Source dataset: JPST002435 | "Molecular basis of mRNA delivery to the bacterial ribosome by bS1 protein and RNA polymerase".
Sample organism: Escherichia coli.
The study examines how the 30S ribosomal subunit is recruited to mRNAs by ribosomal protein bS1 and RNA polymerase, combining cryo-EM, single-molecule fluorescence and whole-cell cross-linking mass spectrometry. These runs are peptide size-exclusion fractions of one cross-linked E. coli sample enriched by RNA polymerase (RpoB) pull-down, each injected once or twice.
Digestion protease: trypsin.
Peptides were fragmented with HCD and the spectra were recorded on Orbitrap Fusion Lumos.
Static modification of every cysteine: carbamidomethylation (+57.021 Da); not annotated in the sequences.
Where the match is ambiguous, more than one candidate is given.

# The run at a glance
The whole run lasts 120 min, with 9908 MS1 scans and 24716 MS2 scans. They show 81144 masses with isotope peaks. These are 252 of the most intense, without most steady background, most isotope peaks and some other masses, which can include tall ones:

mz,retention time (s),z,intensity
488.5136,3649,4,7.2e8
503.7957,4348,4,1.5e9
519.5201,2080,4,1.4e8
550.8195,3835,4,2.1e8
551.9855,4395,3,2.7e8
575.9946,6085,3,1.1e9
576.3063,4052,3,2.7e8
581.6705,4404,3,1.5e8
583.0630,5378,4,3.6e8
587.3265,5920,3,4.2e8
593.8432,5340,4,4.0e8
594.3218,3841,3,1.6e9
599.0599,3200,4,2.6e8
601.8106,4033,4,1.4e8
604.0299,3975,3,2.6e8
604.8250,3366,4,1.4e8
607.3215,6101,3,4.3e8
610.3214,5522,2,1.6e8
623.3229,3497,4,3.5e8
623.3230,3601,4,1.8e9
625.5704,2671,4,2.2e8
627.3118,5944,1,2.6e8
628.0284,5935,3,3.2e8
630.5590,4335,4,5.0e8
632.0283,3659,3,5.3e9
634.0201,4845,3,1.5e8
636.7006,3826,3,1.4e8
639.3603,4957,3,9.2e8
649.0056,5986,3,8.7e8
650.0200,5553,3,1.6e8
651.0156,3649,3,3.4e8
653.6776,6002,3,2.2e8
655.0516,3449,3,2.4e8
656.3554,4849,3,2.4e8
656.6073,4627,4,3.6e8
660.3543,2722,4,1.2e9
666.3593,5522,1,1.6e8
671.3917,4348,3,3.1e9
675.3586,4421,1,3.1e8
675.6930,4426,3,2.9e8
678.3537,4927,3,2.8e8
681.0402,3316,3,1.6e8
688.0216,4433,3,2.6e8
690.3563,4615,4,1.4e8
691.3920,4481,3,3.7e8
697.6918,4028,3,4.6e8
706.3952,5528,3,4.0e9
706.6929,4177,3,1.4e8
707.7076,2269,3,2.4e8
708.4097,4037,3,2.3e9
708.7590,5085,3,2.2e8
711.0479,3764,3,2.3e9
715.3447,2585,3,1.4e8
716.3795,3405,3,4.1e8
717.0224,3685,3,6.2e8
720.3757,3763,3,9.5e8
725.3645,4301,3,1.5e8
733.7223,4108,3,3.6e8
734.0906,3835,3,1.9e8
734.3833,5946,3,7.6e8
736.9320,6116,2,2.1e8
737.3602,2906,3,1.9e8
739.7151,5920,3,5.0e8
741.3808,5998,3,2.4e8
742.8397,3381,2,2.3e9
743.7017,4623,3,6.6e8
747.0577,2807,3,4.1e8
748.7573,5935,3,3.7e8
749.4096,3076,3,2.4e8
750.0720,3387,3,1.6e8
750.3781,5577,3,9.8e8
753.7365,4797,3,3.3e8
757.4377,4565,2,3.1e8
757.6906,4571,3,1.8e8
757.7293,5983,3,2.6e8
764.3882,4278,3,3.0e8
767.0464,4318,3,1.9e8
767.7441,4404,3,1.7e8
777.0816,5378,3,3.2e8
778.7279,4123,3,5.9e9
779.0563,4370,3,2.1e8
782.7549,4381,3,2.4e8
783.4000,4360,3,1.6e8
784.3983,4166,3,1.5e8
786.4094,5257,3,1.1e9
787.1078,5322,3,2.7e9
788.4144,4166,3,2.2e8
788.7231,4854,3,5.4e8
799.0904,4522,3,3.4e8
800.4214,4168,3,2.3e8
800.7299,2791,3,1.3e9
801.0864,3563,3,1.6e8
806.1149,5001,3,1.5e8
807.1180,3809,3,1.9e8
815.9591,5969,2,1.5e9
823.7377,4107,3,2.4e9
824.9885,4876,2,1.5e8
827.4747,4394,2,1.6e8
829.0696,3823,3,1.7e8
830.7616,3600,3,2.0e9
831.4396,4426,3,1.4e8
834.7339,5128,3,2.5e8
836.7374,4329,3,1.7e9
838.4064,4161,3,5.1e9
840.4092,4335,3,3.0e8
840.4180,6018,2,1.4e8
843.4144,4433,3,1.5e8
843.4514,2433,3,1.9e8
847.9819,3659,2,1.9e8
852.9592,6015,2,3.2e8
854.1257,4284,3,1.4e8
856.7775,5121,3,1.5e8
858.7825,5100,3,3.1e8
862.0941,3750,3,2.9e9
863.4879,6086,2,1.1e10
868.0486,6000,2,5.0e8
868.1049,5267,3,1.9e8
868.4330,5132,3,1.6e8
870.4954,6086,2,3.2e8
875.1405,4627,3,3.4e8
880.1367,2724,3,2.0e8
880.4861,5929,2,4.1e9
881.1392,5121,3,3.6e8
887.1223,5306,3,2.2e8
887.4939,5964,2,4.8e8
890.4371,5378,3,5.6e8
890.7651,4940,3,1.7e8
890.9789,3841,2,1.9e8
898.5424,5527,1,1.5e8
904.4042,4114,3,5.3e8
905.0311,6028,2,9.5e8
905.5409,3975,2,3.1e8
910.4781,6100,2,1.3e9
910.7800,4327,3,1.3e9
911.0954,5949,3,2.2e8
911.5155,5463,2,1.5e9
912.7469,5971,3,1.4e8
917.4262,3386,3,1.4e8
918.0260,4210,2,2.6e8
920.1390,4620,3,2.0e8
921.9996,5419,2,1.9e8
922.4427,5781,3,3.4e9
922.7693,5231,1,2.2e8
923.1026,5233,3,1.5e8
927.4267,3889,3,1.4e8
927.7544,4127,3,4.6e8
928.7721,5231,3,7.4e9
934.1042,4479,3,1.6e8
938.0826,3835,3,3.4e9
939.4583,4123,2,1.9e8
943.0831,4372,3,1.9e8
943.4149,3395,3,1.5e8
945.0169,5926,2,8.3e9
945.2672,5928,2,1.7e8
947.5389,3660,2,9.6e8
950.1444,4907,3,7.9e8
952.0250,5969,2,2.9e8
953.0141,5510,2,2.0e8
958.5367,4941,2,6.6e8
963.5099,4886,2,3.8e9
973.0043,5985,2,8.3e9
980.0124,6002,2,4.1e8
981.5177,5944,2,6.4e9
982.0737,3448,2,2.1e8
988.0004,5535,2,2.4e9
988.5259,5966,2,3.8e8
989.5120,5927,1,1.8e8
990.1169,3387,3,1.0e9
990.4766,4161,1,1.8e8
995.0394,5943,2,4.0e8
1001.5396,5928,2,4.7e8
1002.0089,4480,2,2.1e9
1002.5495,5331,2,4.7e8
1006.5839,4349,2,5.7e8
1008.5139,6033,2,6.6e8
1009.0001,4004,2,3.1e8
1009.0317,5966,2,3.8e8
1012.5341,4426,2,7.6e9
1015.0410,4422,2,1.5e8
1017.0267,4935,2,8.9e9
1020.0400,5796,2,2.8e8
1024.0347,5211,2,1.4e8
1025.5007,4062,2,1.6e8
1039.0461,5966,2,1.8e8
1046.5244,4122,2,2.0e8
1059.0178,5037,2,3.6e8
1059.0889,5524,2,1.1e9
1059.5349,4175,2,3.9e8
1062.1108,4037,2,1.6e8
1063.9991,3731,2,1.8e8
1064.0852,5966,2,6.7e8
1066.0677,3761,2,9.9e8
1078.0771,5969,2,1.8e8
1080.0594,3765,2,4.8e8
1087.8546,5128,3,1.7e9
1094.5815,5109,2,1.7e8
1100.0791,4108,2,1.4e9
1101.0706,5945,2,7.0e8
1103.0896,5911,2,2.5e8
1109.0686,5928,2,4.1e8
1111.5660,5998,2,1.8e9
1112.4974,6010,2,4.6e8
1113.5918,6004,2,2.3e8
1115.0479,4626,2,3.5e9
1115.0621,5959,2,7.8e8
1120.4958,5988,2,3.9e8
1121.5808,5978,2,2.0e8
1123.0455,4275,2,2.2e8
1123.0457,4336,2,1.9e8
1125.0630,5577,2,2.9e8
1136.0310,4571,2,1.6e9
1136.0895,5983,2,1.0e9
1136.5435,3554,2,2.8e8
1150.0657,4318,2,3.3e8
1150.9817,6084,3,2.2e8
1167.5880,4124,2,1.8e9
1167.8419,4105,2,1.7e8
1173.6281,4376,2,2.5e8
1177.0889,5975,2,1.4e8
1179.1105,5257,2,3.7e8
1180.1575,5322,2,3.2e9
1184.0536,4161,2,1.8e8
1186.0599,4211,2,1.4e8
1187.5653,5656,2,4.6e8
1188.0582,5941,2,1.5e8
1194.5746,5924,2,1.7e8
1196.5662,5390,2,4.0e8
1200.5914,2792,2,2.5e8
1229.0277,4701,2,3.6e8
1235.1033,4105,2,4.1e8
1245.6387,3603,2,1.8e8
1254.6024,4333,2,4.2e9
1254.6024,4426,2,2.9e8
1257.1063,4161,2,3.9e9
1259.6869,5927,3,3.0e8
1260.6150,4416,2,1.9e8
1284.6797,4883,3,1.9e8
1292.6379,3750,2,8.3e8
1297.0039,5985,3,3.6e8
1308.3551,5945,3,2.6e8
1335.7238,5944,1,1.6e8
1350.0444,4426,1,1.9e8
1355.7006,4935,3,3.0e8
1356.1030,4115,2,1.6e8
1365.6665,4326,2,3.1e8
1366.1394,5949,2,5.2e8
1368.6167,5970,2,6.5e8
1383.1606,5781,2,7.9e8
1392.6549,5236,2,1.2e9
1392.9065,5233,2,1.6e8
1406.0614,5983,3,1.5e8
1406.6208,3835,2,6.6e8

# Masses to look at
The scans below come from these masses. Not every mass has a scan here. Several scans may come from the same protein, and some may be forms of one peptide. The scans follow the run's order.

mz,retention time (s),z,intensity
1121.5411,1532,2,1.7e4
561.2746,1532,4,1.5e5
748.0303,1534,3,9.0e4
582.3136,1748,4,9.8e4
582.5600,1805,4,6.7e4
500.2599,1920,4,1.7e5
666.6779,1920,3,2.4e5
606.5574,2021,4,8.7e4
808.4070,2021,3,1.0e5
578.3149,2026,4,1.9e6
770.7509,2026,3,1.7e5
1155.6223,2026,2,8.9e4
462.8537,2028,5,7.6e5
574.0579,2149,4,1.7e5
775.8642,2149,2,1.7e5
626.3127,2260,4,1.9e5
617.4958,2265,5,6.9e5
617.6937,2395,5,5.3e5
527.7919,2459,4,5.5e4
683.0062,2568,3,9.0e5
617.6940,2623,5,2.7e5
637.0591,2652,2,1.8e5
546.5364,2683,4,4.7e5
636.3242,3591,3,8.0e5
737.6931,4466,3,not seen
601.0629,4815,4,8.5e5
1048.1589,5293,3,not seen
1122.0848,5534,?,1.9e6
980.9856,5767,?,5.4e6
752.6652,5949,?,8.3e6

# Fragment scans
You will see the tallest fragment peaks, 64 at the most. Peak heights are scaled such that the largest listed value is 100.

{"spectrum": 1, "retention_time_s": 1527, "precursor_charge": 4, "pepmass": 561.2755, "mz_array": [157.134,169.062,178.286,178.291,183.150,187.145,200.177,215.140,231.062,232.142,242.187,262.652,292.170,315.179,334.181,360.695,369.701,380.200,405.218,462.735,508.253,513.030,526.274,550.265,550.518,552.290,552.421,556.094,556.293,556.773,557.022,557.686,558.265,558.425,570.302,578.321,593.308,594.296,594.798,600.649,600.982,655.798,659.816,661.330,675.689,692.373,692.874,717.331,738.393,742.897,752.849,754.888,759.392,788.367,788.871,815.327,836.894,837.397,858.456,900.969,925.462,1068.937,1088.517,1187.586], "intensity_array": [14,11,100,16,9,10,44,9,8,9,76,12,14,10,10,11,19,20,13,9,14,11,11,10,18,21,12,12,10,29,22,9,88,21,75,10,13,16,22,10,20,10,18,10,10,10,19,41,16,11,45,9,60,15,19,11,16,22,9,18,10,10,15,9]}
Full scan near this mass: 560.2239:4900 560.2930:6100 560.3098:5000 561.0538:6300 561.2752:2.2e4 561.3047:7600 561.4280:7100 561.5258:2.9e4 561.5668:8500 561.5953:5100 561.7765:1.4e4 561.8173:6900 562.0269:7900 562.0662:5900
Fragment matches: 558.27 [y15^3]; 570.30 [b6]; 759.39 [y6]; 752.85 [y13^2]; 717.33 [y12^2]; 556.77 [prec-H2O^4]; 557.02 [prec-NH3^4]; 594.80 [y10^2 iso1]; 837.40 [y15^2 iso1]; 552.29 [b6-H2O]; 380.20 [y6^2]; 369.70 [b8^2]; 788.87 [y14^2 iso1]; 659.82 [y11^2]; 836.89 [y15^2]; 738.39 [b8]; 594.30 [y10^2]; 788.37 [y14^2]; 1088.52 [y9]; 405.22 [b9^2]; 360.70 [b8-H2O^2]; 315.18 [b3]; 334.18 [b7^2]; 1187.59 [y10]; 462.74 [b10^2]; 858.46 [y7]; 231.06 [int DD]
Candidates, best first:
#1 SARPGTPAADMVDDVPEEEKK	99%

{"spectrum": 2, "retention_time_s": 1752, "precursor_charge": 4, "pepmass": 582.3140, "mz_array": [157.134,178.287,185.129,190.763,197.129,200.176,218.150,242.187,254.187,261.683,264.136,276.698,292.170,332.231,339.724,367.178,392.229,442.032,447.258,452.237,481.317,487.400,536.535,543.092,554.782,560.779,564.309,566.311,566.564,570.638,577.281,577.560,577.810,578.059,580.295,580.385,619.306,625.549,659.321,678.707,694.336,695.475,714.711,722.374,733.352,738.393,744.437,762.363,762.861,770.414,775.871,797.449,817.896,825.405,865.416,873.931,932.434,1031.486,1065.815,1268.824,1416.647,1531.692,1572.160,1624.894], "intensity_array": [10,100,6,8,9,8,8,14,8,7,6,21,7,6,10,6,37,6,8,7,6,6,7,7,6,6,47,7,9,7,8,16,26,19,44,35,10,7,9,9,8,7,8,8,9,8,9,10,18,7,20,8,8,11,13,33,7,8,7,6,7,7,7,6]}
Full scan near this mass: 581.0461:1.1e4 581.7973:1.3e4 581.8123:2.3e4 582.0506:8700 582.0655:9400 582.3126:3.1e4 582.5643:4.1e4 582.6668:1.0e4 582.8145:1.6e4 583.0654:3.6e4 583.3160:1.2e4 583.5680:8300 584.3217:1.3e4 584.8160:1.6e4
Fragment matches: 580.39 [b6]; 873.93 [y16^2]; 577.81 [prec-H2O^4]; 775.87 [y14^2]; 578.06 [prec-NH3^4]; 865.42 [y16-NH3^2]; 825.41 [y15^2]; 619.31 [y6]; 157.13 [a2]; 733.35 [y7]; 566.56 [prec-CH4SO^4 iso1]; 714.71 [y20^3]; 797.45 [b15^2]; 447.26 [y4]; 694.34 [y13^2]; 566.31 [prec-CH4SO^4]; 481.32 [b5]; 185.13 [b2]; 332.23 [y3]; 367.18 [y7^2]
Candidates, best first:
#1 ALKAPVPVYAHVSM(+15.99)INGDDGKK	90%

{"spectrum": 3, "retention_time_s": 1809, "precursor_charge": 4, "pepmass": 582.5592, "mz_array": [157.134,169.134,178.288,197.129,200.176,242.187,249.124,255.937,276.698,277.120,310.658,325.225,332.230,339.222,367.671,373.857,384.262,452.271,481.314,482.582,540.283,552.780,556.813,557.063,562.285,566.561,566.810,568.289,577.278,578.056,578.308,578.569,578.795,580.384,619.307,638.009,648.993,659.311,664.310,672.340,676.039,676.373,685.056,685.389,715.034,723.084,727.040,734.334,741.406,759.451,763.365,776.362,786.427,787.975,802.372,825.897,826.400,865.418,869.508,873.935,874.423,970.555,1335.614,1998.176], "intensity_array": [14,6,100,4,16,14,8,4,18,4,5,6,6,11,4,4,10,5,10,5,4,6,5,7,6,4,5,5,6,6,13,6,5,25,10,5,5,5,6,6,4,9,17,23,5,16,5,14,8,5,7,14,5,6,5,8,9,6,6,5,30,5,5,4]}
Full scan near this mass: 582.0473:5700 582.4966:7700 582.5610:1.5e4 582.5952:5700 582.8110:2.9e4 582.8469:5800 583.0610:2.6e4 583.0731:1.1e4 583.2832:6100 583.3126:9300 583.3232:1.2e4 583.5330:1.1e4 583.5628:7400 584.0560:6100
Relative to scan 2, the neutral mass is about 0.98 Da heavier. Shared peaks include scan 2's b5, b6, y3 and y6. Moved by the same mass, divided by the ion's charge: that scan's y7 to 734.33, y7^2 to 367.67, y14^2 to 776.36, y15^2 to 825.90, y16^2 to 874.42.
Fragment matches: 874.42 [y16^2]; 580.38 [b6]; 157.13 [a2]; 776.36 [y14^2]; 734.33 [y7]; 578.31 [prec-NH3^4]; 339.22 [b7^2]; 384.26 [b4]; 619.31 [y6]; 481.31 [b5]; 826.40 [y15^2 iso1]; 825.90 [y15^2]; 672.34 [y19^3]; 865.42 [y16-H2O^2]; 332.23 [y3]; 562.29 [y5]; 578.06 [prec-H2O^4]; 715.03 [y20^3]; 568.29 [int PVYAH]; 659.31 [y12^2]; 566.81 [prec-CH4SO^4 iso1]; 566.56 [prec-CH4SO^4]; 367.67 [y7^2]
Candidates, best first:
#1 ALKAPVPVYAHVSM(+15.99)IN(+0.98)GDDGKK	95%

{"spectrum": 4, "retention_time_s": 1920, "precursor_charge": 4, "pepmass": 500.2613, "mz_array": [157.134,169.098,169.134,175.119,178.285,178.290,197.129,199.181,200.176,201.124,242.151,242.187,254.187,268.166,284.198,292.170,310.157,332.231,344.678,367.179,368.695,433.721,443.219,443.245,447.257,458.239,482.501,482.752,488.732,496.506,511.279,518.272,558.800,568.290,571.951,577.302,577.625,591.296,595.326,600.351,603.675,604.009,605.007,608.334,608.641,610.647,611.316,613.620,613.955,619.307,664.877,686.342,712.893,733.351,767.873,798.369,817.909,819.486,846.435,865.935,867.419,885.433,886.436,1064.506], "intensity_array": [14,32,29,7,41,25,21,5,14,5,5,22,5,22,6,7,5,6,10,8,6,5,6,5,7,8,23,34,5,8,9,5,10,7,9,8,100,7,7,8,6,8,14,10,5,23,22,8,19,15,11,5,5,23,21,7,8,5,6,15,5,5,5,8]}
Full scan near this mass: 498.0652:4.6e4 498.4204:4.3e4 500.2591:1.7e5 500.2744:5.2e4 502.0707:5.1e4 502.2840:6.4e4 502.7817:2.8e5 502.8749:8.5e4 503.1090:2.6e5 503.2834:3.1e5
Compared with scan 2, the neutral mass is about 328.21 Da lighter. Recurring here: that scan's y3, y4, y6, y7 and y7^2.
Fragment matches: 577.63 [y16^3]; 482.75 [y18^4 iso1]; 169.10 [b2]; 482.50 [y18^4]; 610.65 [y17^3]; 733.35 [y7]; 268.17 [b3]; 767.87 [y14^2]; 865.94 [y16^2]; 619.31 [y6]; 511.28 [b10^2]; 1064.51 [y10]; 458.24 [y17^4]; 367.18 [y7^2]; 568.29 [int PVYAH]; 447.26 [y4]; 846.44 [y8]; 332.23 [y3]; 310.16 [y6^2]; 686.34 [y13^2]
Candidates, best first:
#1 APVPVYAHVSMINGDDGKK	99%

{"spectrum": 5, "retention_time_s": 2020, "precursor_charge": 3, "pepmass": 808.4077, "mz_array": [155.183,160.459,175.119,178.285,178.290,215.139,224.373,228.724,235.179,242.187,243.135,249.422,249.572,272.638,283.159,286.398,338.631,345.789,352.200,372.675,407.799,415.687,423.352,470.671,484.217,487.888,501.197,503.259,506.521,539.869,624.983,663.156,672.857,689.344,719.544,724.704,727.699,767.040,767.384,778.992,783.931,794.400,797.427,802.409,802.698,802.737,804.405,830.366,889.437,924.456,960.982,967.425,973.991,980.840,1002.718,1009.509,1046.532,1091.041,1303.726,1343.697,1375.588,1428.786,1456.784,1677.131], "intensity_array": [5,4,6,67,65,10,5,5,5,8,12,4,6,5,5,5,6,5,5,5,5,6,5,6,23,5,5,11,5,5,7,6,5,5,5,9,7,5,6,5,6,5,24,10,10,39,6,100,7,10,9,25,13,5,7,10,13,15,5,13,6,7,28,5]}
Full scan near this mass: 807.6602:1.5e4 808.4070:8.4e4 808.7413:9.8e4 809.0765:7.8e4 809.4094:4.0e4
Fragment matches: 830.37 [y7]; 802.74 [prec-NH3^3]; 1456.78 [b13]; 967.43 [y8]; 797.43 [b14^2]; 484.22 [y8^2]; 1091.04 [y19^2]; 973.99 [y17^2]; 1343.70 [b12]; 1046.53 [b9]; 243.14 [b2]; 503.26 [y4]; 1009.51 [y18^2]; 802.41 [prec-H2O^3]; 924.46 [y16^2]; 215.14 [a2]; 960.98 [b17^2]; 727.70 [y19^3]; 1428.79 [a13]; 415.69 [y7^2]; 175.12 [y1]; 689.34 [y12^2]; 352.20 [int TIH]
Candidates, best first:
#1 ELYAVANREPVTIHPDDAQER	99%

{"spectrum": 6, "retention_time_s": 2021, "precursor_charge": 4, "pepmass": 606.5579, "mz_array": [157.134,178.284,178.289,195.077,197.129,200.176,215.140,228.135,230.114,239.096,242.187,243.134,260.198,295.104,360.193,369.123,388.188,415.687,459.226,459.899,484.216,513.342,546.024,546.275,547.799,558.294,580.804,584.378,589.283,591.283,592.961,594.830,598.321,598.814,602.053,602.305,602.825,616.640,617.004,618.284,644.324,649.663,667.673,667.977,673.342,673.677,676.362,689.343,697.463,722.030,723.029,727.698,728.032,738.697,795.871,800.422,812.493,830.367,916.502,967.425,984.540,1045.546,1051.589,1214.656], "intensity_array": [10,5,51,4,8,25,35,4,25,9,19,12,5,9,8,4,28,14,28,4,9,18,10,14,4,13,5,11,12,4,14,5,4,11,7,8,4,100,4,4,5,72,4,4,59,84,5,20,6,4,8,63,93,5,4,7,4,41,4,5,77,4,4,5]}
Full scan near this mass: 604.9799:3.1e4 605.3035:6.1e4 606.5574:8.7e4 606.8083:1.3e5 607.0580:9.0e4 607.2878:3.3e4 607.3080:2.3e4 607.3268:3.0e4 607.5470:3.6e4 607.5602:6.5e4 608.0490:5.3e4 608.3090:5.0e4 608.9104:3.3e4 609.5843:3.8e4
The same neutral mass as scan 5, at another charge and at about the same time. Shared peaks include that scan's b2, y7, y7^2, y8, y8^2, y12^2 and y19^3.
Fragment matches: 616.64 [y16^3]; 728.03 [y19^3 iso1]; 673.68 [y18^3 iso1]; 649.66 [y17^3]; 727.70 [y19^3]; 673.34 [y18^3]; 830.37 [y7]; 215.14 [a2]; 459.23 [b4-H2O]; 388.19 [b3-H2O]; 689.34 [y12^2]; 415.69 [y7^2]; 592.96 [y15^3]; 546.28 [y19^4 iso1]; 558.29 [b5-H2O]; 243.13 [b2]; 546.02 [y19^4]; 484.22 [y8^2]; 197.13 [int PV]; 602.31 [prec-NH3^4]; 602.05 [prec-H2O^4]; 967.43 [y8]; 459.90 [y12^3]; 618.28 [y5]; 591.28 [y10^2]
Candidates, best first:
#1 ELYAVANREPVTIHPDDAQER	99%

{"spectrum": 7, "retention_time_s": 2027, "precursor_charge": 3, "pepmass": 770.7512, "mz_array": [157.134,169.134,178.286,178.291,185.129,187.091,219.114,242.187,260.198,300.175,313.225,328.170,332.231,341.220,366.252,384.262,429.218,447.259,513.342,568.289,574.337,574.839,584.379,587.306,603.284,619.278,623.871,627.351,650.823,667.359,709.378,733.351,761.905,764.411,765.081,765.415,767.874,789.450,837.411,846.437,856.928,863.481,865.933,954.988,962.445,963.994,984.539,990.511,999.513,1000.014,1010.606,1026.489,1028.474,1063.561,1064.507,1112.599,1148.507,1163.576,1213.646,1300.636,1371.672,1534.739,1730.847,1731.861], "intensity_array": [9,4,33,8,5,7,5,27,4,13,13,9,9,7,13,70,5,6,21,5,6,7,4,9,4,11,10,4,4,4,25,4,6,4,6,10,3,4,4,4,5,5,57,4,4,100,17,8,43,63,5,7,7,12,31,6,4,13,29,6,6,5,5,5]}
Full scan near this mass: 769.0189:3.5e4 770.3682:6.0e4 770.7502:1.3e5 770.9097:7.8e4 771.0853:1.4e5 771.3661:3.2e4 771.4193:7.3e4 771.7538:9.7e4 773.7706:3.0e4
Relative to scan 2, the neutral mass is about 16.00 Da lighter. The peaks in common include scan 2's b2, y3, y4 and y7. Shifted by that mass, divided by the ion's charge: that scan's b15^2 to 789.45, y14^2 to 767.87, y16^2 to 865.93, y20^3 to 709.38.
Fragment matches: 963.99 [y18^2]; 384.26 [b4]; 1000.01 [y19^2 iso1]; 865.93 [y16^2]; 999.51 [y19^2]; 1064.51 [y10]; 242.19 [int LK]; 709.38 [y20^3]; 366.25 [b4-H2O]; 313.23 [b3]; 1163.58 [y11]; 1063.56 [y20^2]; 765.42 [prec-NH3^3 iso1]; 623.87 [b12^2]; 157.13 [a2]; 332.23 [y3]; 990.51 [y19-H2O^2]; 574.84 [b11^2 iso1]; 1300.64 [y12]; 765.08 [prec-NH3^3]; 447.26 [y4]; 574.34 [b11^2]; 1371.67 [y13]; 1731.86 [y16 iso1]; 1534.74 [y14]; 1010.61 [b10]; 185.13 [b2]; 568.29 [int PVYAH]; 856.93 [y16-H2O^2]; 1730.85 [y16]; 650.82 [y12^2]; 789.45 [b15^2]; 846.44 [y8]; 667.36 [int PVYAHV]; 954.99 [y18-H2O^2]; 627.35 [int PVPVYA]; 733.35 [y7]; 767.87 [y14^2]
Candidates, best first:
#1 ALKAPVPVYAHVSMINGDDGKK	99%

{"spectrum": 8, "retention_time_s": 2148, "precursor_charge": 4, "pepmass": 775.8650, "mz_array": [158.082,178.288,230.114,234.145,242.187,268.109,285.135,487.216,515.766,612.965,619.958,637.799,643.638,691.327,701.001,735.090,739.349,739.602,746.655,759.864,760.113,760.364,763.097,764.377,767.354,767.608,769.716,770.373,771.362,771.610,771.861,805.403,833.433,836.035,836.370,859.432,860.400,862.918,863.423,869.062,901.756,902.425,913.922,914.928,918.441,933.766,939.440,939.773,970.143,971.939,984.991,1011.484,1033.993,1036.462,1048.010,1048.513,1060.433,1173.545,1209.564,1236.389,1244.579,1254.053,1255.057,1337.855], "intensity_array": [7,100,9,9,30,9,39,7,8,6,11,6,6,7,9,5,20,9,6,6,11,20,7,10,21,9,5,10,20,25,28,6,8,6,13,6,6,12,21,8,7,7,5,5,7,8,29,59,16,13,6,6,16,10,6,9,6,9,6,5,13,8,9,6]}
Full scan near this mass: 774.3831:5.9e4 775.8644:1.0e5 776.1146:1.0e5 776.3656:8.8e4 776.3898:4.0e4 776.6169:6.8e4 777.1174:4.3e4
Fragment matches: 939.77 [y25^3 iso1]; 285.14 [b2]; 939.44 [y25^3]; 771.86 [prec-NH3^4 iso1]; 771.61 [prec-NH3^4]; 739.35 [y13-NH3^2]; 760.36 [prec-CH4SO^4 iso2]; 771.36 [prec-H2O^4]; 1244.58 [y11]; 836.37 [b22^3 iso1]; 760.11 [prec-CH4SO^4 iso1]; 234.15 [y2]; 1173.55 [y10]; 869.06 [b23^3]; 515.77 [b9^2]; 691.33 [y12^2]; 860.40 [b15^2]; 637.80 [b11^2]; 1209.56 [y21^2]; 759.86 [prec-CH4SO^4]; 836.04 [b22^3]; 913.92 [y16^2]
Candidates, best first:
#1 FHNGNLPLHEN(+0.98)GM(+15.99)QIHAYNGDEVVYSK	80%

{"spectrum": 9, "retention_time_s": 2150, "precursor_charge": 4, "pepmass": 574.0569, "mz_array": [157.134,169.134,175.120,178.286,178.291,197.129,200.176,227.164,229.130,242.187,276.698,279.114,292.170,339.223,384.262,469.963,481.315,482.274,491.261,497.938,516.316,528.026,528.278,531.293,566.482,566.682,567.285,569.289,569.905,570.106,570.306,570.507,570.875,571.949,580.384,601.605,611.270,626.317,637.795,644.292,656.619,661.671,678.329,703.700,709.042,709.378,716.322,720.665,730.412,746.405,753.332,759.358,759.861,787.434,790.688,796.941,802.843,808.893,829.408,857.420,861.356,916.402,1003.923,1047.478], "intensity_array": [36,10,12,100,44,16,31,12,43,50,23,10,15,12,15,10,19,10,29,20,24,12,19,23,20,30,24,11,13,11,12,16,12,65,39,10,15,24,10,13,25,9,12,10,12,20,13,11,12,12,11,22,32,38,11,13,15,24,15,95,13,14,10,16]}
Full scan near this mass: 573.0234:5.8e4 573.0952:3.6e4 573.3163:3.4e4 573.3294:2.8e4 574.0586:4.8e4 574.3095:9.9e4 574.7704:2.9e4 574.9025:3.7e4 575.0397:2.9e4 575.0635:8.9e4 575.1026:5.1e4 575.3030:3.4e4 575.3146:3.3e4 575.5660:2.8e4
Fragment matches: 857.42 [y16^2]; 571.95 [y16^3]; 580.38 [b6]; 157.13 [a2]; 759.86 [y14^2 iso1]; 808.89 [y15^2]; 759.36 [y14^2]; 528.28 [y20^4 iso1]; 481.32 [b5]; 1047.48 [y10]; 829.41 [y8]; 384.26 [b4]; 716.32 [y7]; 528.03 [y20^4]; 339.22 [b7^2]; 703.70 [y20^3]
Candidates, best first:
#1 ALKAPVPVYAHVSMIN(-17.03)GDDGKK	35%

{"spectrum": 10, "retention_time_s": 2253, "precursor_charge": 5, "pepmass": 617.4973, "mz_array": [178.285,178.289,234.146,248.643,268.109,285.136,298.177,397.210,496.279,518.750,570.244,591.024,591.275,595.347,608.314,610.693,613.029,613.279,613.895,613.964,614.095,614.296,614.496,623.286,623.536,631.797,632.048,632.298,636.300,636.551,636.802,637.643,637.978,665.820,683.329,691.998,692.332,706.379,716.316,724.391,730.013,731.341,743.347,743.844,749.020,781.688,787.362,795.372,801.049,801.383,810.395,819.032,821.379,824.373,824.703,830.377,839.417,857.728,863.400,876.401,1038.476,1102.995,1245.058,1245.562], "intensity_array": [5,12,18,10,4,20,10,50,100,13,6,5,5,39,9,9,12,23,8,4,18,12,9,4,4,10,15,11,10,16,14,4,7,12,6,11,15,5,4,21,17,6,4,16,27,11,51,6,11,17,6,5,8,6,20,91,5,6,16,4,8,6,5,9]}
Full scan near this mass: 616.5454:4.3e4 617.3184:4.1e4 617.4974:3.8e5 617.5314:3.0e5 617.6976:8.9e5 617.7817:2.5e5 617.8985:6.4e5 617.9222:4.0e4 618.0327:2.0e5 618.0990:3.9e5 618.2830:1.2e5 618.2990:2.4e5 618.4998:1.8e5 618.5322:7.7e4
Fragment matches: 496.28 [y4]; 830.38 [b22^3]; 787.36 [b21^3]; 397.21 [y3]; 595.35 [y5]; 749.02 [b20^3]; 724.39 [y6]; 285.14 [b2]; 614.10 [prec-NH3^5]; 234.15 [y2]; 730.01 [b19^3]; 801.38 [y21^3 iso1]; 863.40 [b23^3]; 692.33 [b18^3 iso1]; 665.82 [b12^2]; 614.30 [prec-NH3^5 iso1]; 692.00 [b18^3]; 801.05 [y21^3]; 248.64 [y4^2]; 298.18 [y5^2]; 614.50 [prec-NH3^5 iso2]; 1245.56 [b22^2 iso1]; 613.90 [prec-H2O^5]; 637.98 [b17^3 iso1]; 683.33 [b6]; 731.34 [b13^2]; 570.24 [b5]; 795.37 [b14^2]; 706.38 [y6-H2O]; 839.42 [y7]; 1245.06 [b22^2]; 637.64 [b17^3]; 613.96 [b16^3]
Candidates, best first:
#1 FHNGNLPLHENGMQIHAYNGDEVVYSK	99%

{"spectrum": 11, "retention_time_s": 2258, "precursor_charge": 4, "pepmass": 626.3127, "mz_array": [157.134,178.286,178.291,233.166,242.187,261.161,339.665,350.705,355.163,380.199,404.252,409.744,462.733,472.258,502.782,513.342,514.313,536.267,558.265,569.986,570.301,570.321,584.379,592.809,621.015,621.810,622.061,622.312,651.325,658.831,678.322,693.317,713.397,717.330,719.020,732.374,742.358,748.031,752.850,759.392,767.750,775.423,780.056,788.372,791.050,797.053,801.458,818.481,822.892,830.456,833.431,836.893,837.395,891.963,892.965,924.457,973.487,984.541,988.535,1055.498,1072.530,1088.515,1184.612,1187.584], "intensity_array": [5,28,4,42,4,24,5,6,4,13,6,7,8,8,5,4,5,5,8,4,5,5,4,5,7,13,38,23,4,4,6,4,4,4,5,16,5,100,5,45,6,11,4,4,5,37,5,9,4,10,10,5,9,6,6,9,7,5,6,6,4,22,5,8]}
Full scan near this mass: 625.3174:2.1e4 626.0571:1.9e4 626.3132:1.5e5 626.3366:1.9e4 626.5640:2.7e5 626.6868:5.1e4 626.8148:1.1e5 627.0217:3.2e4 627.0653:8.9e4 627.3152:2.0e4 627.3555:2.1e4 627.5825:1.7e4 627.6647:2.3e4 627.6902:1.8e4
Relative to scan 1, the neutral mass is about 260.15 Da heavier. Recurring here: scan 1's y6^2, y9, y10, y12^2, y13^2, y14^2, y15^2 and y15^3. Moved by the same mass, divided by the ion's charge: that scan's b6 to 830.46 (b8 here), b10^2 to 592.81 (b12^2 here).
Fragment matches: 748.03 [y21^3]; 759.39 [y6]; 233.17 [a2]; 622.06 [prec-NH3^4]; 797.05 [y22^3]; 261.16 [b2]; 622.31 [prec-NH3^4 iso1]; 1088.52 [y9]; 380.20 [y6^2]; 621.81 [prec-H2O^4]; 830.46 [b8]; 837.40 [y15^2 iso1]; 558.27 [y15^3]; 1187.58 [y10]; 973.49 [y8]; 404.25 [y3]; 752.85 [y13^2]; 592.81 [b12^2]; 719.02 [y20^3]; 836.89 [y15^2]; 1184.61 [b12]; 822.89 [b16^2]; 717.33 [y12^2]; 355.16 [int PAAD]; 788.37 [y14^2]
Candidates, best first:
#1 IFSARPGTPAADMVDDVPEEEKK	99%

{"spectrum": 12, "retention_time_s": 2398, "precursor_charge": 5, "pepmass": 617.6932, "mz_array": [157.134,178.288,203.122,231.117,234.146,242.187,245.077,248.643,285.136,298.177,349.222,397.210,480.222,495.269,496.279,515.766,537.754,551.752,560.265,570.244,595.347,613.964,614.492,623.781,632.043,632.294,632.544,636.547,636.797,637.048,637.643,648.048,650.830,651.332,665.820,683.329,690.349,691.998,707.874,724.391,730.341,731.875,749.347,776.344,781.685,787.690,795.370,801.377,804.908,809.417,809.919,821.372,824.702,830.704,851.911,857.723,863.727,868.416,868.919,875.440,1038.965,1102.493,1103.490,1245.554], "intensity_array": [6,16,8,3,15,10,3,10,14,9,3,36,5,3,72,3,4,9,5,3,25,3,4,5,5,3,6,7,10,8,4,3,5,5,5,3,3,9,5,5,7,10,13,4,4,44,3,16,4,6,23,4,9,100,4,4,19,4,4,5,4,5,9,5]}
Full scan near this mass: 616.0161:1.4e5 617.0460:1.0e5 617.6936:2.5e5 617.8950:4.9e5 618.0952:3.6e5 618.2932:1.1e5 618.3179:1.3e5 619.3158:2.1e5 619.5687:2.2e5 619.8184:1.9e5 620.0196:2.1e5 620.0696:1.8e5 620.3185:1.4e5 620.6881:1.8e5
Compared with scan 10, the neutral mass is about 0.98 Da heavier. Recurring here: that scan's b18^3, y2, y3, y4, y4^2, y5, y5^2 and y6. Shifted by that mass, divided by the ion's charge: that scan's b19^3 to 730.34, b20^3 to 749.35, b21^3 to 787.69, b22^3 to 830.70, b23^3 to 863.73.
Fragment matches: 830.70 [b22^3]; 496.28 [y4]; 787.69 [b21^3]; 397.21 [y3]; 595.35 [y5]; 863.73 [b23^3]; 801.38 [y21^3]; 234.15 [y2]; 285.14 [b2]; 749.35 [b20^3]; 248.64 [y4^2]; 298.18 [y5^2]; 692.00 [b18^3]; 730.34 [b19^3]; 724.39 [y6]; 665.82 [b12^2]; 851.91 [b15^2]; 637.64 [b17^3]; 515.77 [b9^2]; 570.24 [b5]; 613.96 [b16^3]; 683.33 [b6]; 245.08 [int DE]; 795.37 [b14^2]
Candidates, best first:
#1 FHNGNLPLHENGMQIHAYN(+0.98)GDEVVYSK	80%

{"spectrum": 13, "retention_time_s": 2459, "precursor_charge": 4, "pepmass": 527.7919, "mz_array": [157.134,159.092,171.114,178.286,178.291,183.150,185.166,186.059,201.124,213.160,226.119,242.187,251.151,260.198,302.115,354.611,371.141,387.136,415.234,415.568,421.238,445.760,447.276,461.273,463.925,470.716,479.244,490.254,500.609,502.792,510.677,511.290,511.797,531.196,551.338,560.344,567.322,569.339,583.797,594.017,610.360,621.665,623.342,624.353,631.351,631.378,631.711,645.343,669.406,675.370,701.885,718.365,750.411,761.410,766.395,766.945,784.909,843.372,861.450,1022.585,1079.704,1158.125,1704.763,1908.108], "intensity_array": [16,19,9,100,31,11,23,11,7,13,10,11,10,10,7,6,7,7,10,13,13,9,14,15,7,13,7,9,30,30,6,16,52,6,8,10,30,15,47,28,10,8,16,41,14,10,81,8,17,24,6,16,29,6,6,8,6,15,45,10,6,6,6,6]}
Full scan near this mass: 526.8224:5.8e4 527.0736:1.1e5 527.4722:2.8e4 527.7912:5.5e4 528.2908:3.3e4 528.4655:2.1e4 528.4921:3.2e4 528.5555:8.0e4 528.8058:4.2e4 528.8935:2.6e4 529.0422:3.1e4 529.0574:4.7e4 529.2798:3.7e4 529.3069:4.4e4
Fragment matches: 511.80 [b10^2]; 861.45 [y7]; 624.35 [b12^2]; 502.79 [b10-H2O^2]; 675.37 [y6]; 159.09 [imm. W]; 461.27 [b9^2]; 242.19 [b2]; 560.34 [y5]; 1022.59 [b10]; 251.15 [b7^3]; 201.12 [y2-NH3]; 766.40 [b14-NH3^2]
Candidates, best first:
#1 KLVMAHAGITPQWDLQTAK	90%

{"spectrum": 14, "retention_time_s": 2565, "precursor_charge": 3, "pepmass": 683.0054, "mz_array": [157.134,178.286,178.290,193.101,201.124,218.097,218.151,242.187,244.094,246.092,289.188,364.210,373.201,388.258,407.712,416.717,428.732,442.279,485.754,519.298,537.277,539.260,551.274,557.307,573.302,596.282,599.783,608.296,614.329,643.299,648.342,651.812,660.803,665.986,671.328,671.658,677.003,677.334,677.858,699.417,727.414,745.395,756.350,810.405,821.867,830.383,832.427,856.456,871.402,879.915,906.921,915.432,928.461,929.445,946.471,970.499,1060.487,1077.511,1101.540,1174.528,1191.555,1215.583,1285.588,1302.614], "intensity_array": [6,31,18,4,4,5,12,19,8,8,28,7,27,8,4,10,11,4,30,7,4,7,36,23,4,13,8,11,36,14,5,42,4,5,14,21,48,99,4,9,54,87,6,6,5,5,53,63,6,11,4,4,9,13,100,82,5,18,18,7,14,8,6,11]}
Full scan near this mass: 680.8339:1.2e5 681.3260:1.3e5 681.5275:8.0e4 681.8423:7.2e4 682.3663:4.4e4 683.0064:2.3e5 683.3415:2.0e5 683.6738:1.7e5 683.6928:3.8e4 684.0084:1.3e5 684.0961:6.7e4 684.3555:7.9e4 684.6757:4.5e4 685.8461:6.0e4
Fragment matches: 946.47 [y9]; 677.33 [prec-NH3^3]; 745.40 [y7]; 970.50 [b9]; 856.46 [b8]; 727.41 [b7]; 832.43 [y8]; 677.00 [prec-H2O^3]; 651.81 [b12^2]; 614.33 [b6]; 551.27 [b10^2]; 485.75 [b9^2]; 289.19 [y3]; 373.20 [y7^2]; 557.31 [b5]; 1101.54 [b10]; 1077.51 [y10]; 1191.56 [y11]; 643.30 [b12-NH3^2]; 596.28 [y11^2]; 929.45 [y9-NH3]; 218.15 [y2]; 879.92 [b16^2]; 1302.61 [b12]; 428.73 [b8^2]; 608.30 [b11^2]; 416.72 [y8^2]; 699.42 [a7]; 928.46 [y9-H2O]; 244.09 [int EN]; 599.78 [b11-NH3^2]; 1215.58 [b11]; 388.26 [y4]; 246.09 [int NM]; 1174.53 [y11-NH3]; 364.21 [b7^2]; 519.30 [y5]; 539.26 [y10^2]; 871.40 [b16-NH3^2]; 1285.59 [b12-NH3]; 756.35 [b14-NH3^2]; 218.10 [int NM-CO]; 830.38 [b15^2]; 821.87 [b15-NH3^2]; 1060.49 [y10-NH3]; 648.34 [y6]; 906.92 [b17-NH3^2]; 660.80 [y12^2]; 442.28 [b4]; 915.43 [b17^2]; 201.12 [y2-NH3]; 407.71 [y8-H2O^2]
Candidates, best first:
#1 RATIDGLENMNSPEMVAAK	99%

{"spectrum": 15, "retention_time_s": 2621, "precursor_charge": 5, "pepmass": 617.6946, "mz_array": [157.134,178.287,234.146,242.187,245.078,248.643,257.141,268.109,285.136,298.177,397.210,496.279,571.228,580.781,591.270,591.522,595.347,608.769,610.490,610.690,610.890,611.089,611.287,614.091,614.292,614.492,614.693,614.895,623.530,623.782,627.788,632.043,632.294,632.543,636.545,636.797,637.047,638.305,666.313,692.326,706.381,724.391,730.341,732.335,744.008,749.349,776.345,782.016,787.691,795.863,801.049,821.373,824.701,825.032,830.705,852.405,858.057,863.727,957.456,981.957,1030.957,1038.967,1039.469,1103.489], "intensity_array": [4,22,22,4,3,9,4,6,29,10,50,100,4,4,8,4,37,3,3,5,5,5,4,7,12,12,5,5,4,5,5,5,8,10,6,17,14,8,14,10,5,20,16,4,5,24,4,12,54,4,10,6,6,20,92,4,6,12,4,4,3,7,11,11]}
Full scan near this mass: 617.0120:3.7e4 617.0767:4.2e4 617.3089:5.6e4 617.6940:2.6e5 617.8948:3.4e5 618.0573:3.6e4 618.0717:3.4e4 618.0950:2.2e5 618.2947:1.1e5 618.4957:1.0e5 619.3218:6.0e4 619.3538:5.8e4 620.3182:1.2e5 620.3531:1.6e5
Compared with scan 10, the neutral mass is about 0.99 Da heavier. The peaks in common include that scan's y2, y3, y4, y4^2, y5, y5^2, y6 and y21^3. Shifted by that mass, divided by the ion's charge: scan 10's b5 to 571.23, b12^2 to 666.31, b14^2 to 795.86, b16^3 to 614.29, b18^3 to 692.33.
Fragment matches: 496.28 [y4]; 830.71 [b22^3]; 787.69 [b21^3]; 397.21 [y3]; 595.35 [y5]; 285.14 [b2]; 749.35 [b20^3]; 234.15 [y2]; 724.39 [y6]; 730.34 [b19^3]; 666.31 [b12^2]; 614.29 [b16^3]; 863.73 [b23^3]; 801.05 [y21^3]; 298.18 [y5^2]; 692.33 [b18^3]; 248.64 [y4^2]; 614.09 [prec-H2O^5]; 706.38 [y6-H2O]; 795.86 [b14^2]; 571.23 [b5]; 580.78 [b10^2]; 257.14 [a2]; 852.41 [b15^2]; 245.08 [int DE]
Candidates, best first:
#1 FHN(+0.98)GNLPLHENGMQIHAYNGDEVVYSK	65%
#2 FHNGN(+0.98)LPLHENGMQIHAYNGDEVVYSK	30%
These differ only in where the modification sits.

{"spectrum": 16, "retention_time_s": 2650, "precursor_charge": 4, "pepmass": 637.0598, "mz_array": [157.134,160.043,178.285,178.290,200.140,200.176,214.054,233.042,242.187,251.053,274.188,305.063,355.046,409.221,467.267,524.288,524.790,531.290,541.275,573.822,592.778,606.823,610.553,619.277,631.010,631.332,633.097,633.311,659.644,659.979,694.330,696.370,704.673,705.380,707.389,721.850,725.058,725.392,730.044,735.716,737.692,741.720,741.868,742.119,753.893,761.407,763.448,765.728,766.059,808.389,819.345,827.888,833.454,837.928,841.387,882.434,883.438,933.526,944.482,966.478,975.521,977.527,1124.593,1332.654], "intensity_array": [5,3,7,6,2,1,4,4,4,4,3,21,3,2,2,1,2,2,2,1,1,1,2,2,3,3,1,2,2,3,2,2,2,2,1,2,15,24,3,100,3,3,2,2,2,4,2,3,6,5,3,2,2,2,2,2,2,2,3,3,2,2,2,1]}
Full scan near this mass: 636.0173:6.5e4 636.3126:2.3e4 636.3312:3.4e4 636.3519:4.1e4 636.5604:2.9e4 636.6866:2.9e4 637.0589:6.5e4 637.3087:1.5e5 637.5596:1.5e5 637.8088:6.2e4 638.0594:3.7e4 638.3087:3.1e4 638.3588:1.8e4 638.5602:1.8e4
Fragment matches: none made
Candidates, best first: unassigned

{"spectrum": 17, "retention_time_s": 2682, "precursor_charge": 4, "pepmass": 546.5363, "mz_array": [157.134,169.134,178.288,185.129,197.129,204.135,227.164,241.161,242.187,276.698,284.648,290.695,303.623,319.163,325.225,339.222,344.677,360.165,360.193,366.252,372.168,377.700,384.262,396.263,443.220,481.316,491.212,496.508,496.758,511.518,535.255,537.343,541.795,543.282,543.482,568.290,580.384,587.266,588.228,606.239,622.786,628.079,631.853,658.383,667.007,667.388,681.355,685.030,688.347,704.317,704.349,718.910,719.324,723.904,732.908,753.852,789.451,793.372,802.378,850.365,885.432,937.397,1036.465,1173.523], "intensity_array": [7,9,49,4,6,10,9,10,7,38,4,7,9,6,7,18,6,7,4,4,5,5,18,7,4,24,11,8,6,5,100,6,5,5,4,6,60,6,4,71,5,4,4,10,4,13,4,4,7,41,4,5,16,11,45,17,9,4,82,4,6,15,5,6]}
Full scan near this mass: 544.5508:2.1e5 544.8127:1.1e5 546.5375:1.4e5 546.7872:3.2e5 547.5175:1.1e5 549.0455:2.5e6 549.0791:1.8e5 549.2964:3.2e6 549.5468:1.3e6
Against scan 7, this peptide measures about 127.12 Da lighter. The peaks in common include scan 7's b2, b4 and b15^2. Shifted by that mass: scan 7's y7 to 606.24 (y6 here), y8 to 719.32 (y7 here), y10 to 937.40 (y9 here), y11 to 1036.47 (y10 here), y12 to 1173.52 (y11 here).
Fragment matches: 535.26 [y15^3]; 802.38 [y15^2]; 606.24 [y6]; 580.38 [b6]; 732.91 [b14^2]; 704.32 [y13^2]; 481.32 [b5]; 339.22 [b7^2]; 384.26 [b4]; 753.85 [y14^2]; 719.32 [y7]; 937.40 [y9]; 667.39 [b13^2]; 491.21 [y5]; 723.90 [b14-H2O^2]; 204.14 [y2]; 241.16 [b5^2]; 658.38 [b13-H2O^2]; 303.62 [y6^2]; 169.13 [int PV-CO]; 789.45 [b15^2]; 242.19 [int LK]; 396.26 [int KAPV]; 157.13 [a2]; 360.17 [y7^2]; 290.70 [b6^2]; 319.16 [y3]; 197.13 [int PV]; 568.29 [int PVYAH]; 1173.52 [y11]; 587.27 [y11^2]; 1036.47 [y10]; 622.79 [y12^2]; 372.17 [int YAH]; 366.25 [b4-H2O]; 667.01 [y19^3]; 850.37 [y8]; 793.37 [y15-H2O^2]; 588.23 [y6-H2O]; 185.13 [b2]; 360.19 [int PVY]
Candidates, best first:
#1 ALKAPVPVYAHVSMIN(+0.98)GDDGK	99%

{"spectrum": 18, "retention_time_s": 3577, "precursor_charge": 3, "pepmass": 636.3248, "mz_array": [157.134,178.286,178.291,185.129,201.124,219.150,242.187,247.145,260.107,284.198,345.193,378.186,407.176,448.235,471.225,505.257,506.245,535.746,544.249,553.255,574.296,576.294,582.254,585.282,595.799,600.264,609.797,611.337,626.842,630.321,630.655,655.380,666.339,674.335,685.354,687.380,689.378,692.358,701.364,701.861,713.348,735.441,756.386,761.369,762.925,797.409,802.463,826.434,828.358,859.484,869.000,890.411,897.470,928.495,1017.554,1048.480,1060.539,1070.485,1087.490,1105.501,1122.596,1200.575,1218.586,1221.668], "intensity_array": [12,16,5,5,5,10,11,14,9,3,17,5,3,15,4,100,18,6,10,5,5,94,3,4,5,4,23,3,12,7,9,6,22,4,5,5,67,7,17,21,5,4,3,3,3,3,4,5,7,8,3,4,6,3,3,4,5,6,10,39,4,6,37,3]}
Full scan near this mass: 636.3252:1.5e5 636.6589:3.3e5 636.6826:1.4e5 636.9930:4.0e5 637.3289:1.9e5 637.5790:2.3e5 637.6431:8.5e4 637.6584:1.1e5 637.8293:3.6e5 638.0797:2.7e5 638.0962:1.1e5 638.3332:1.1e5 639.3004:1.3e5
Fragment matches: 505.26 [y5]; 576.29 [y6]; 689.38 [y7]; 1105.50 [b11]; 1218.59 [b12]; 701.86 [y15^2 iso1]; 506.25 [b4]; 345.19 [y7^2]; 701.36 [y15^2]; 448.24 [y4]; 247.15 [b2]; 157.13 [int IA-CO]; 1087.49 [b11-H2O]; 219.15 [a2]; 260.11 [int MQ]; 630.66 [prec-NH3^3]; 859.48 [y9]; 692.36 [y15-H2O^2]; 630.32 [prec-H2O^3]; 1200.58 [b12-H2O]; 378.19 [b3]; 185.13 [int IA]; 802.46 [y8]; 674.34 [b6]; 585.28 [b5-H2O]; 890.41 [b8]; 1048.48 [b10]; 761.37 [b7]; 284.20 [int GII]; 1017.55 [y11]; 756.39 [y16-H2O^2]; 407.18 [int FMQ]
Candidates, best first:
#1 VFMQPASEGTGIIAGGAMR(+14.02)	85%

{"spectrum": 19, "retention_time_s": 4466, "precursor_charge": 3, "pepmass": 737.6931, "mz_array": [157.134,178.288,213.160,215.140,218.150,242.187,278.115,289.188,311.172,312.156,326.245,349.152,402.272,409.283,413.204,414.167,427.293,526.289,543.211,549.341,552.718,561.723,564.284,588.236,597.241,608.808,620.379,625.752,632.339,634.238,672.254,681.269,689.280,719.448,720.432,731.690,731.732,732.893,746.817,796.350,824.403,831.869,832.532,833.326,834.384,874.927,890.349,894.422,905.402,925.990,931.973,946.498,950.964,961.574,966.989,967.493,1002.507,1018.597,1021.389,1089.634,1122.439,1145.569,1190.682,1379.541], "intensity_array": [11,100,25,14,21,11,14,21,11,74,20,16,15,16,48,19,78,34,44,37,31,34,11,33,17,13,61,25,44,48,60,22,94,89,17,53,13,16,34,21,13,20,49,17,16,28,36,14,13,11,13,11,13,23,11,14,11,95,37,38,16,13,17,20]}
Fragment matches: 1018.60 [y10]; 719.45 [y7]; 620.38 [y6]; 731.69 [prec-H2O^3]; 832.53 [y8]; 1089.63 [y11]; 549.34 [y5]; 1021.39 [b9]; 890.35 [b8]; 746.82 [b14^2]; 561.72 [b10^2]; 588.24 [b11-H2O^2]; 552.72 [b10-H2O^2]; 213.16 [int LV]; 625.75 [b12^2]; 961.57 [y9]; 681.27 [b13-H2O^2]; 289.19 [y3]; 796.35 [b15^2]; 218.15 [y2]; 1379.54 [b13]; 831.87 [b16^2]; 833.33 [b7]; 597.24 [b11^2]; 1190.68 [y12]; 1122.44 [b10]; 402.27 [y4]; 905.40 [b17^2]
Candidates, best first:
#1 FHTCSAEGMTAGELVAFLAAK	99%

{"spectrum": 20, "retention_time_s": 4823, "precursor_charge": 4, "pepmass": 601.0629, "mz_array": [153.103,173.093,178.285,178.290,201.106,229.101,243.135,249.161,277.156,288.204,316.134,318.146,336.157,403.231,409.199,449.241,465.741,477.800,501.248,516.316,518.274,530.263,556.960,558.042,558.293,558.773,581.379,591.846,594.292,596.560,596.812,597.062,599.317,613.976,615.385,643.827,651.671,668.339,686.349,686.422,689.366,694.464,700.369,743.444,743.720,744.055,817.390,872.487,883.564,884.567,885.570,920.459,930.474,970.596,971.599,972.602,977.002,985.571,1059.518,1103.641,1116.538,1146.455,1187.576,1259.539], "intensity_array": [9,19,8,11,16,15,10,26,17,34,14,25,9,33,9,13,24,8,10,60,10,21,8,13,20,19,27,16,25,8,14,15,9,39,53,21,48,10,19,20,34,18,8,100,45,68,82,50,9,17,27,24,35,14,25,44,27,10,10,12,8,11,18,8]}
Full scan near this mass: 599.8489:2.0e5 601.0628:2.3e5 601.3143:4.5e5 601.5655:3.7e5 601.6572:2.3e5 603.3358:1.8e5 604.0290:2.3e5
Fragment matches: 744.06 [y19^3 iso1]; 651.67 [y17^3]; 743.72 [y19^3]; 613.98 [y16^3]; 689.37 [y18^3]; 977.00 [y17^2]; 581.38 [y5]; 318.15 [b3-H2O]; 920.46 [y16^2]; 558.29 [y19^4 iso1]; 173.09 [b2]; 694.46 [y6]; 597.06 [prec-NH3^4 iso1]; 596.81 [prec-NH3^4]; 449.24 [b4]; 558.04 [y19^4]; 336.16 [b3]; 596.56 [prec-H2O^4]
Candidates, best first:
#1 ATYLIGDVHGCYDELIALLHK	90%
Likely interfering peptide: ERAEISMLEGAVLDIR/3 at m/z 601.32, with 288.20 [y2]; 403.23 [y3]; 516.32 [y4]; 599.32 [b5]; 615.39 [y5]; 686.35 [b6]; 686.42 [y6]; 743.44 [y7]; 817.39 [b7]; 872.49 [y8]; 930.47 [b8]; 985.57 [y9]; 1059.52 [b9]; 1116.54 [b10]; 1187.58 [b11]

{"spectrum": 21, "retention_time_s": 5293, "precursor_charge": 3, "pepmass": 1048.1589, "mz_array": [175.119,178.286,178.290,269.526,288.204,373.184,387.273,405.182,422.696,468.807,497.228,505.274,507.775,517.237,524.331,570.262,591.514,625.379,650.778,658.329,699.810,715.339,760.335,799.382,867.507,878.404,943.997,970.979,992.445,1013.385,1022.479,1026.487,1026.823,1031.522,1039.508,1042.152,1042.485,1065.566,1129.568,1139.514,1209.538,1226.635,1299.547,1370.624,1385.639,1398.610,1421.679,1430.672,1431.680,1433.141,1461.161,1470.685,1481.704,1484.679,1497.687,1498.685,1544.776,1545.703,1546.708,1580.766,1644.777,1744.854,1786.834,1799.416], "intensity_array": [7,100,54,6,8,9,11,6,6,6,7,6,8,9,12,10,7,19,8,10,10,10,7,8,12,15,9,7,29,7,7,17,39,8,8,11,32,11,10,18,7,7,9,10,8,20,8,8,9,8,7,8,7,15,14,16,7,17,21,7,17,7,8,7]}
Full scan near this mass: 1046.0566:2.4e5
Fragment matches: 1026.82 [prec-CH4SO^3 iso1]; 1042.49 [prec-NH3^3 iso1]; 992.45 [b9]; 1546.71 [y12 iso1]; 1398.61 [b12]; 625.38 [y5]; 1139.51 [b10]; 1545.70 [y12]; 1026.49 [prec-CH4SO^3]; 1644.78 [y13]; 1498.69 [b13 iso1]; 878.40 [b8]; 1497.69 [b13]; 524.33 [y4]; 867.51 [y7]; 1042.15 [prec-NH3^3]; 387.27 [y3]; 1065.57 [y9-CH4SO]; 658.33 [y10^2]; 1370.62 [a12]; 570.26 [b10^2]; 699.81 [b12^2]; 1129.57 [y9]; 715.34 [b7]; 1431.68 [y11 iso1]; 1299.55 [b11]; 517.24 [b5]; 373.18 [b3]; 288.20 [y2]; 507.78 [y8^2]; 1430.67 [y11]; 175.12 [y1]; 1481.70 [y12-CH4SO]; 1580.77 [y13-CH4SO]
Candidates, best first:
#1 RTDGSPTYNFCVVVDDWDM(+15.99)EITHVIR as its M+1 isotope	99%

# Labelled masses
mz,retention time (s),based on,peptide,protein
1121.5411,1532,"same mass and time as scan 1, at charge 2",SARPGTPAADMVDDVPEEEKK,miaB
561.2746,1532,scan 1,SARPGTPAADMVDDVPEEEKK,miaB
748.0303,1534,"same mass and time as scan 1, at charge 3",SARPGTPAADMVDDVPEEEKK,miaB
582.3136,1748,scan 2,ALKAPVPVYAHVSM(+15.99)INGDDGKK,gltX
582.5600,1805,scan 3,ALKAPVPVYAHVSM(+15.99)IN(+0.98)GDDGKK,gltX
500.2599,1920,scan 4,APVPVYAHVSMINGDDGKK,gltX
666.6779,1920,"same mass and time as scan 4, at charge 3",APVPVYAHVSMINGDDGKK,gltX
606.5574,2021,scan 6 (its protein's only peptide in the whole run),ELYAVANREPVTIHPDDAQER,bisC (rests on one peptide)
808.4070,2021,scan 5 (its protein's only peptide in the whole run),ELYAVANREPVTIHPDDAQER,bisC (rests on one peptide)
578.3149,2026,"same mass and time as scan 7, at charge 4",ALKAPVPVYAHVSMINGDDGKK,gltX
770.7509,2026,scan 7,ALKAPVPVYAHVSMINGDDGKK,gltX
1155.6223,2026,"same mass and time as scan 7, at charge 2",ALKAPVPVYAHVSMINGDDGKK,gltX
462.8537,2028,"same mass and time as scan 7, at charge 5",ALKAPVPVYAHVSMINGDDGKK,gltX
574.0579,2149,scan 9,ALKAPVPVYAHVSMIN(-17.03)GDDGKK (only a guess),"gltX, if the peptide is right"
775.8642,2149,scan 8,FHNGNLPLHEN(+0.98)GM(+15.99)QIHAYNGDEVVYSK (uncertain),"sdaA, if the peptide is right"
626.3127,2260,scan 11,IFSARPGTPAADMVDDVPEEEKK,miaB
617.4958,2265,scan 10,FHNGNLPLHENGMQIHAYNGDEVVYSK,sdaA
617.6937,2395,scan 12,FHNGNLPLHENGMQIHAYN(+0.98)GDEVVYSK (uncertain),"sdaA, if the peptide is right"
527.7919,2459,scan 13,KLVMAHAGITPQWDLQTAK,apaH
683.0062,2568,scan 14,RATIDGLENMNSPEMVAAK,rpsE
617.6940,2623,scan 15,FHN(+0.98)GNLPLHENGMQIHAYNGDEVVYSK (site uncertain),sdaA
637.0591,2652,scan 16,unlabelled,-
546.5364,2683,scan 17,ALKAPVPVYAHVSMIN(+0.98)GDDGK,gltX
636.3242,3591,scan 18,VFMQPASEGTGIIAGGAMR(+14.02),rpsE
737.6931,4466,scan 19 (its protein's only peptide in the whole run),FHTCSAEGMTAGELVAFLAAK,yecH (rests on one peptide)
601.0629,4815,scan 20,ATYLIGDVHGCYDELIALLHK,apaH
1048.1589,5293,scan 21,RTDGSPTYNFCVVVDDWDM(+15.99)EITHVIR as its M+1 isotope,gltX
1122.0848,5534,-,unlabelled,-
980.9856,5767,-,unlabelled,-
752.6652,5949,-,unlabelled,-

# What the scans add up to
- Scans 1 and 11: 2 peptides of tRNA-2-methylthio-N(6)-dimethylallyladenosine synthase (miaB, P0AEI3). These scans cover residues 337-359 of its 474 residues.
- Scans 2, 3, 4, 7, 17 and 21: 4 peptides of Glutamate--tRNA ligase (gltX, Q8XBN2). These scans cover residues 174-199 and 216-237 of its 471 residues. Scan 9 may belong here too.
- Scans 13 and 20: 2 peptides of Bis(5'-nucleosyl)-tetraphosphatase, symmetrical (apaH, Q8XA15). These scans cover residues 2-22 and 115-133 of its 282 residues.
- Scans 14 and 18: 2 peptides of Small ribosomal subunit protein uS5 (rpsE, P0A7W3). These scans cover residues 94-112 and 138-156 of its 167 residues.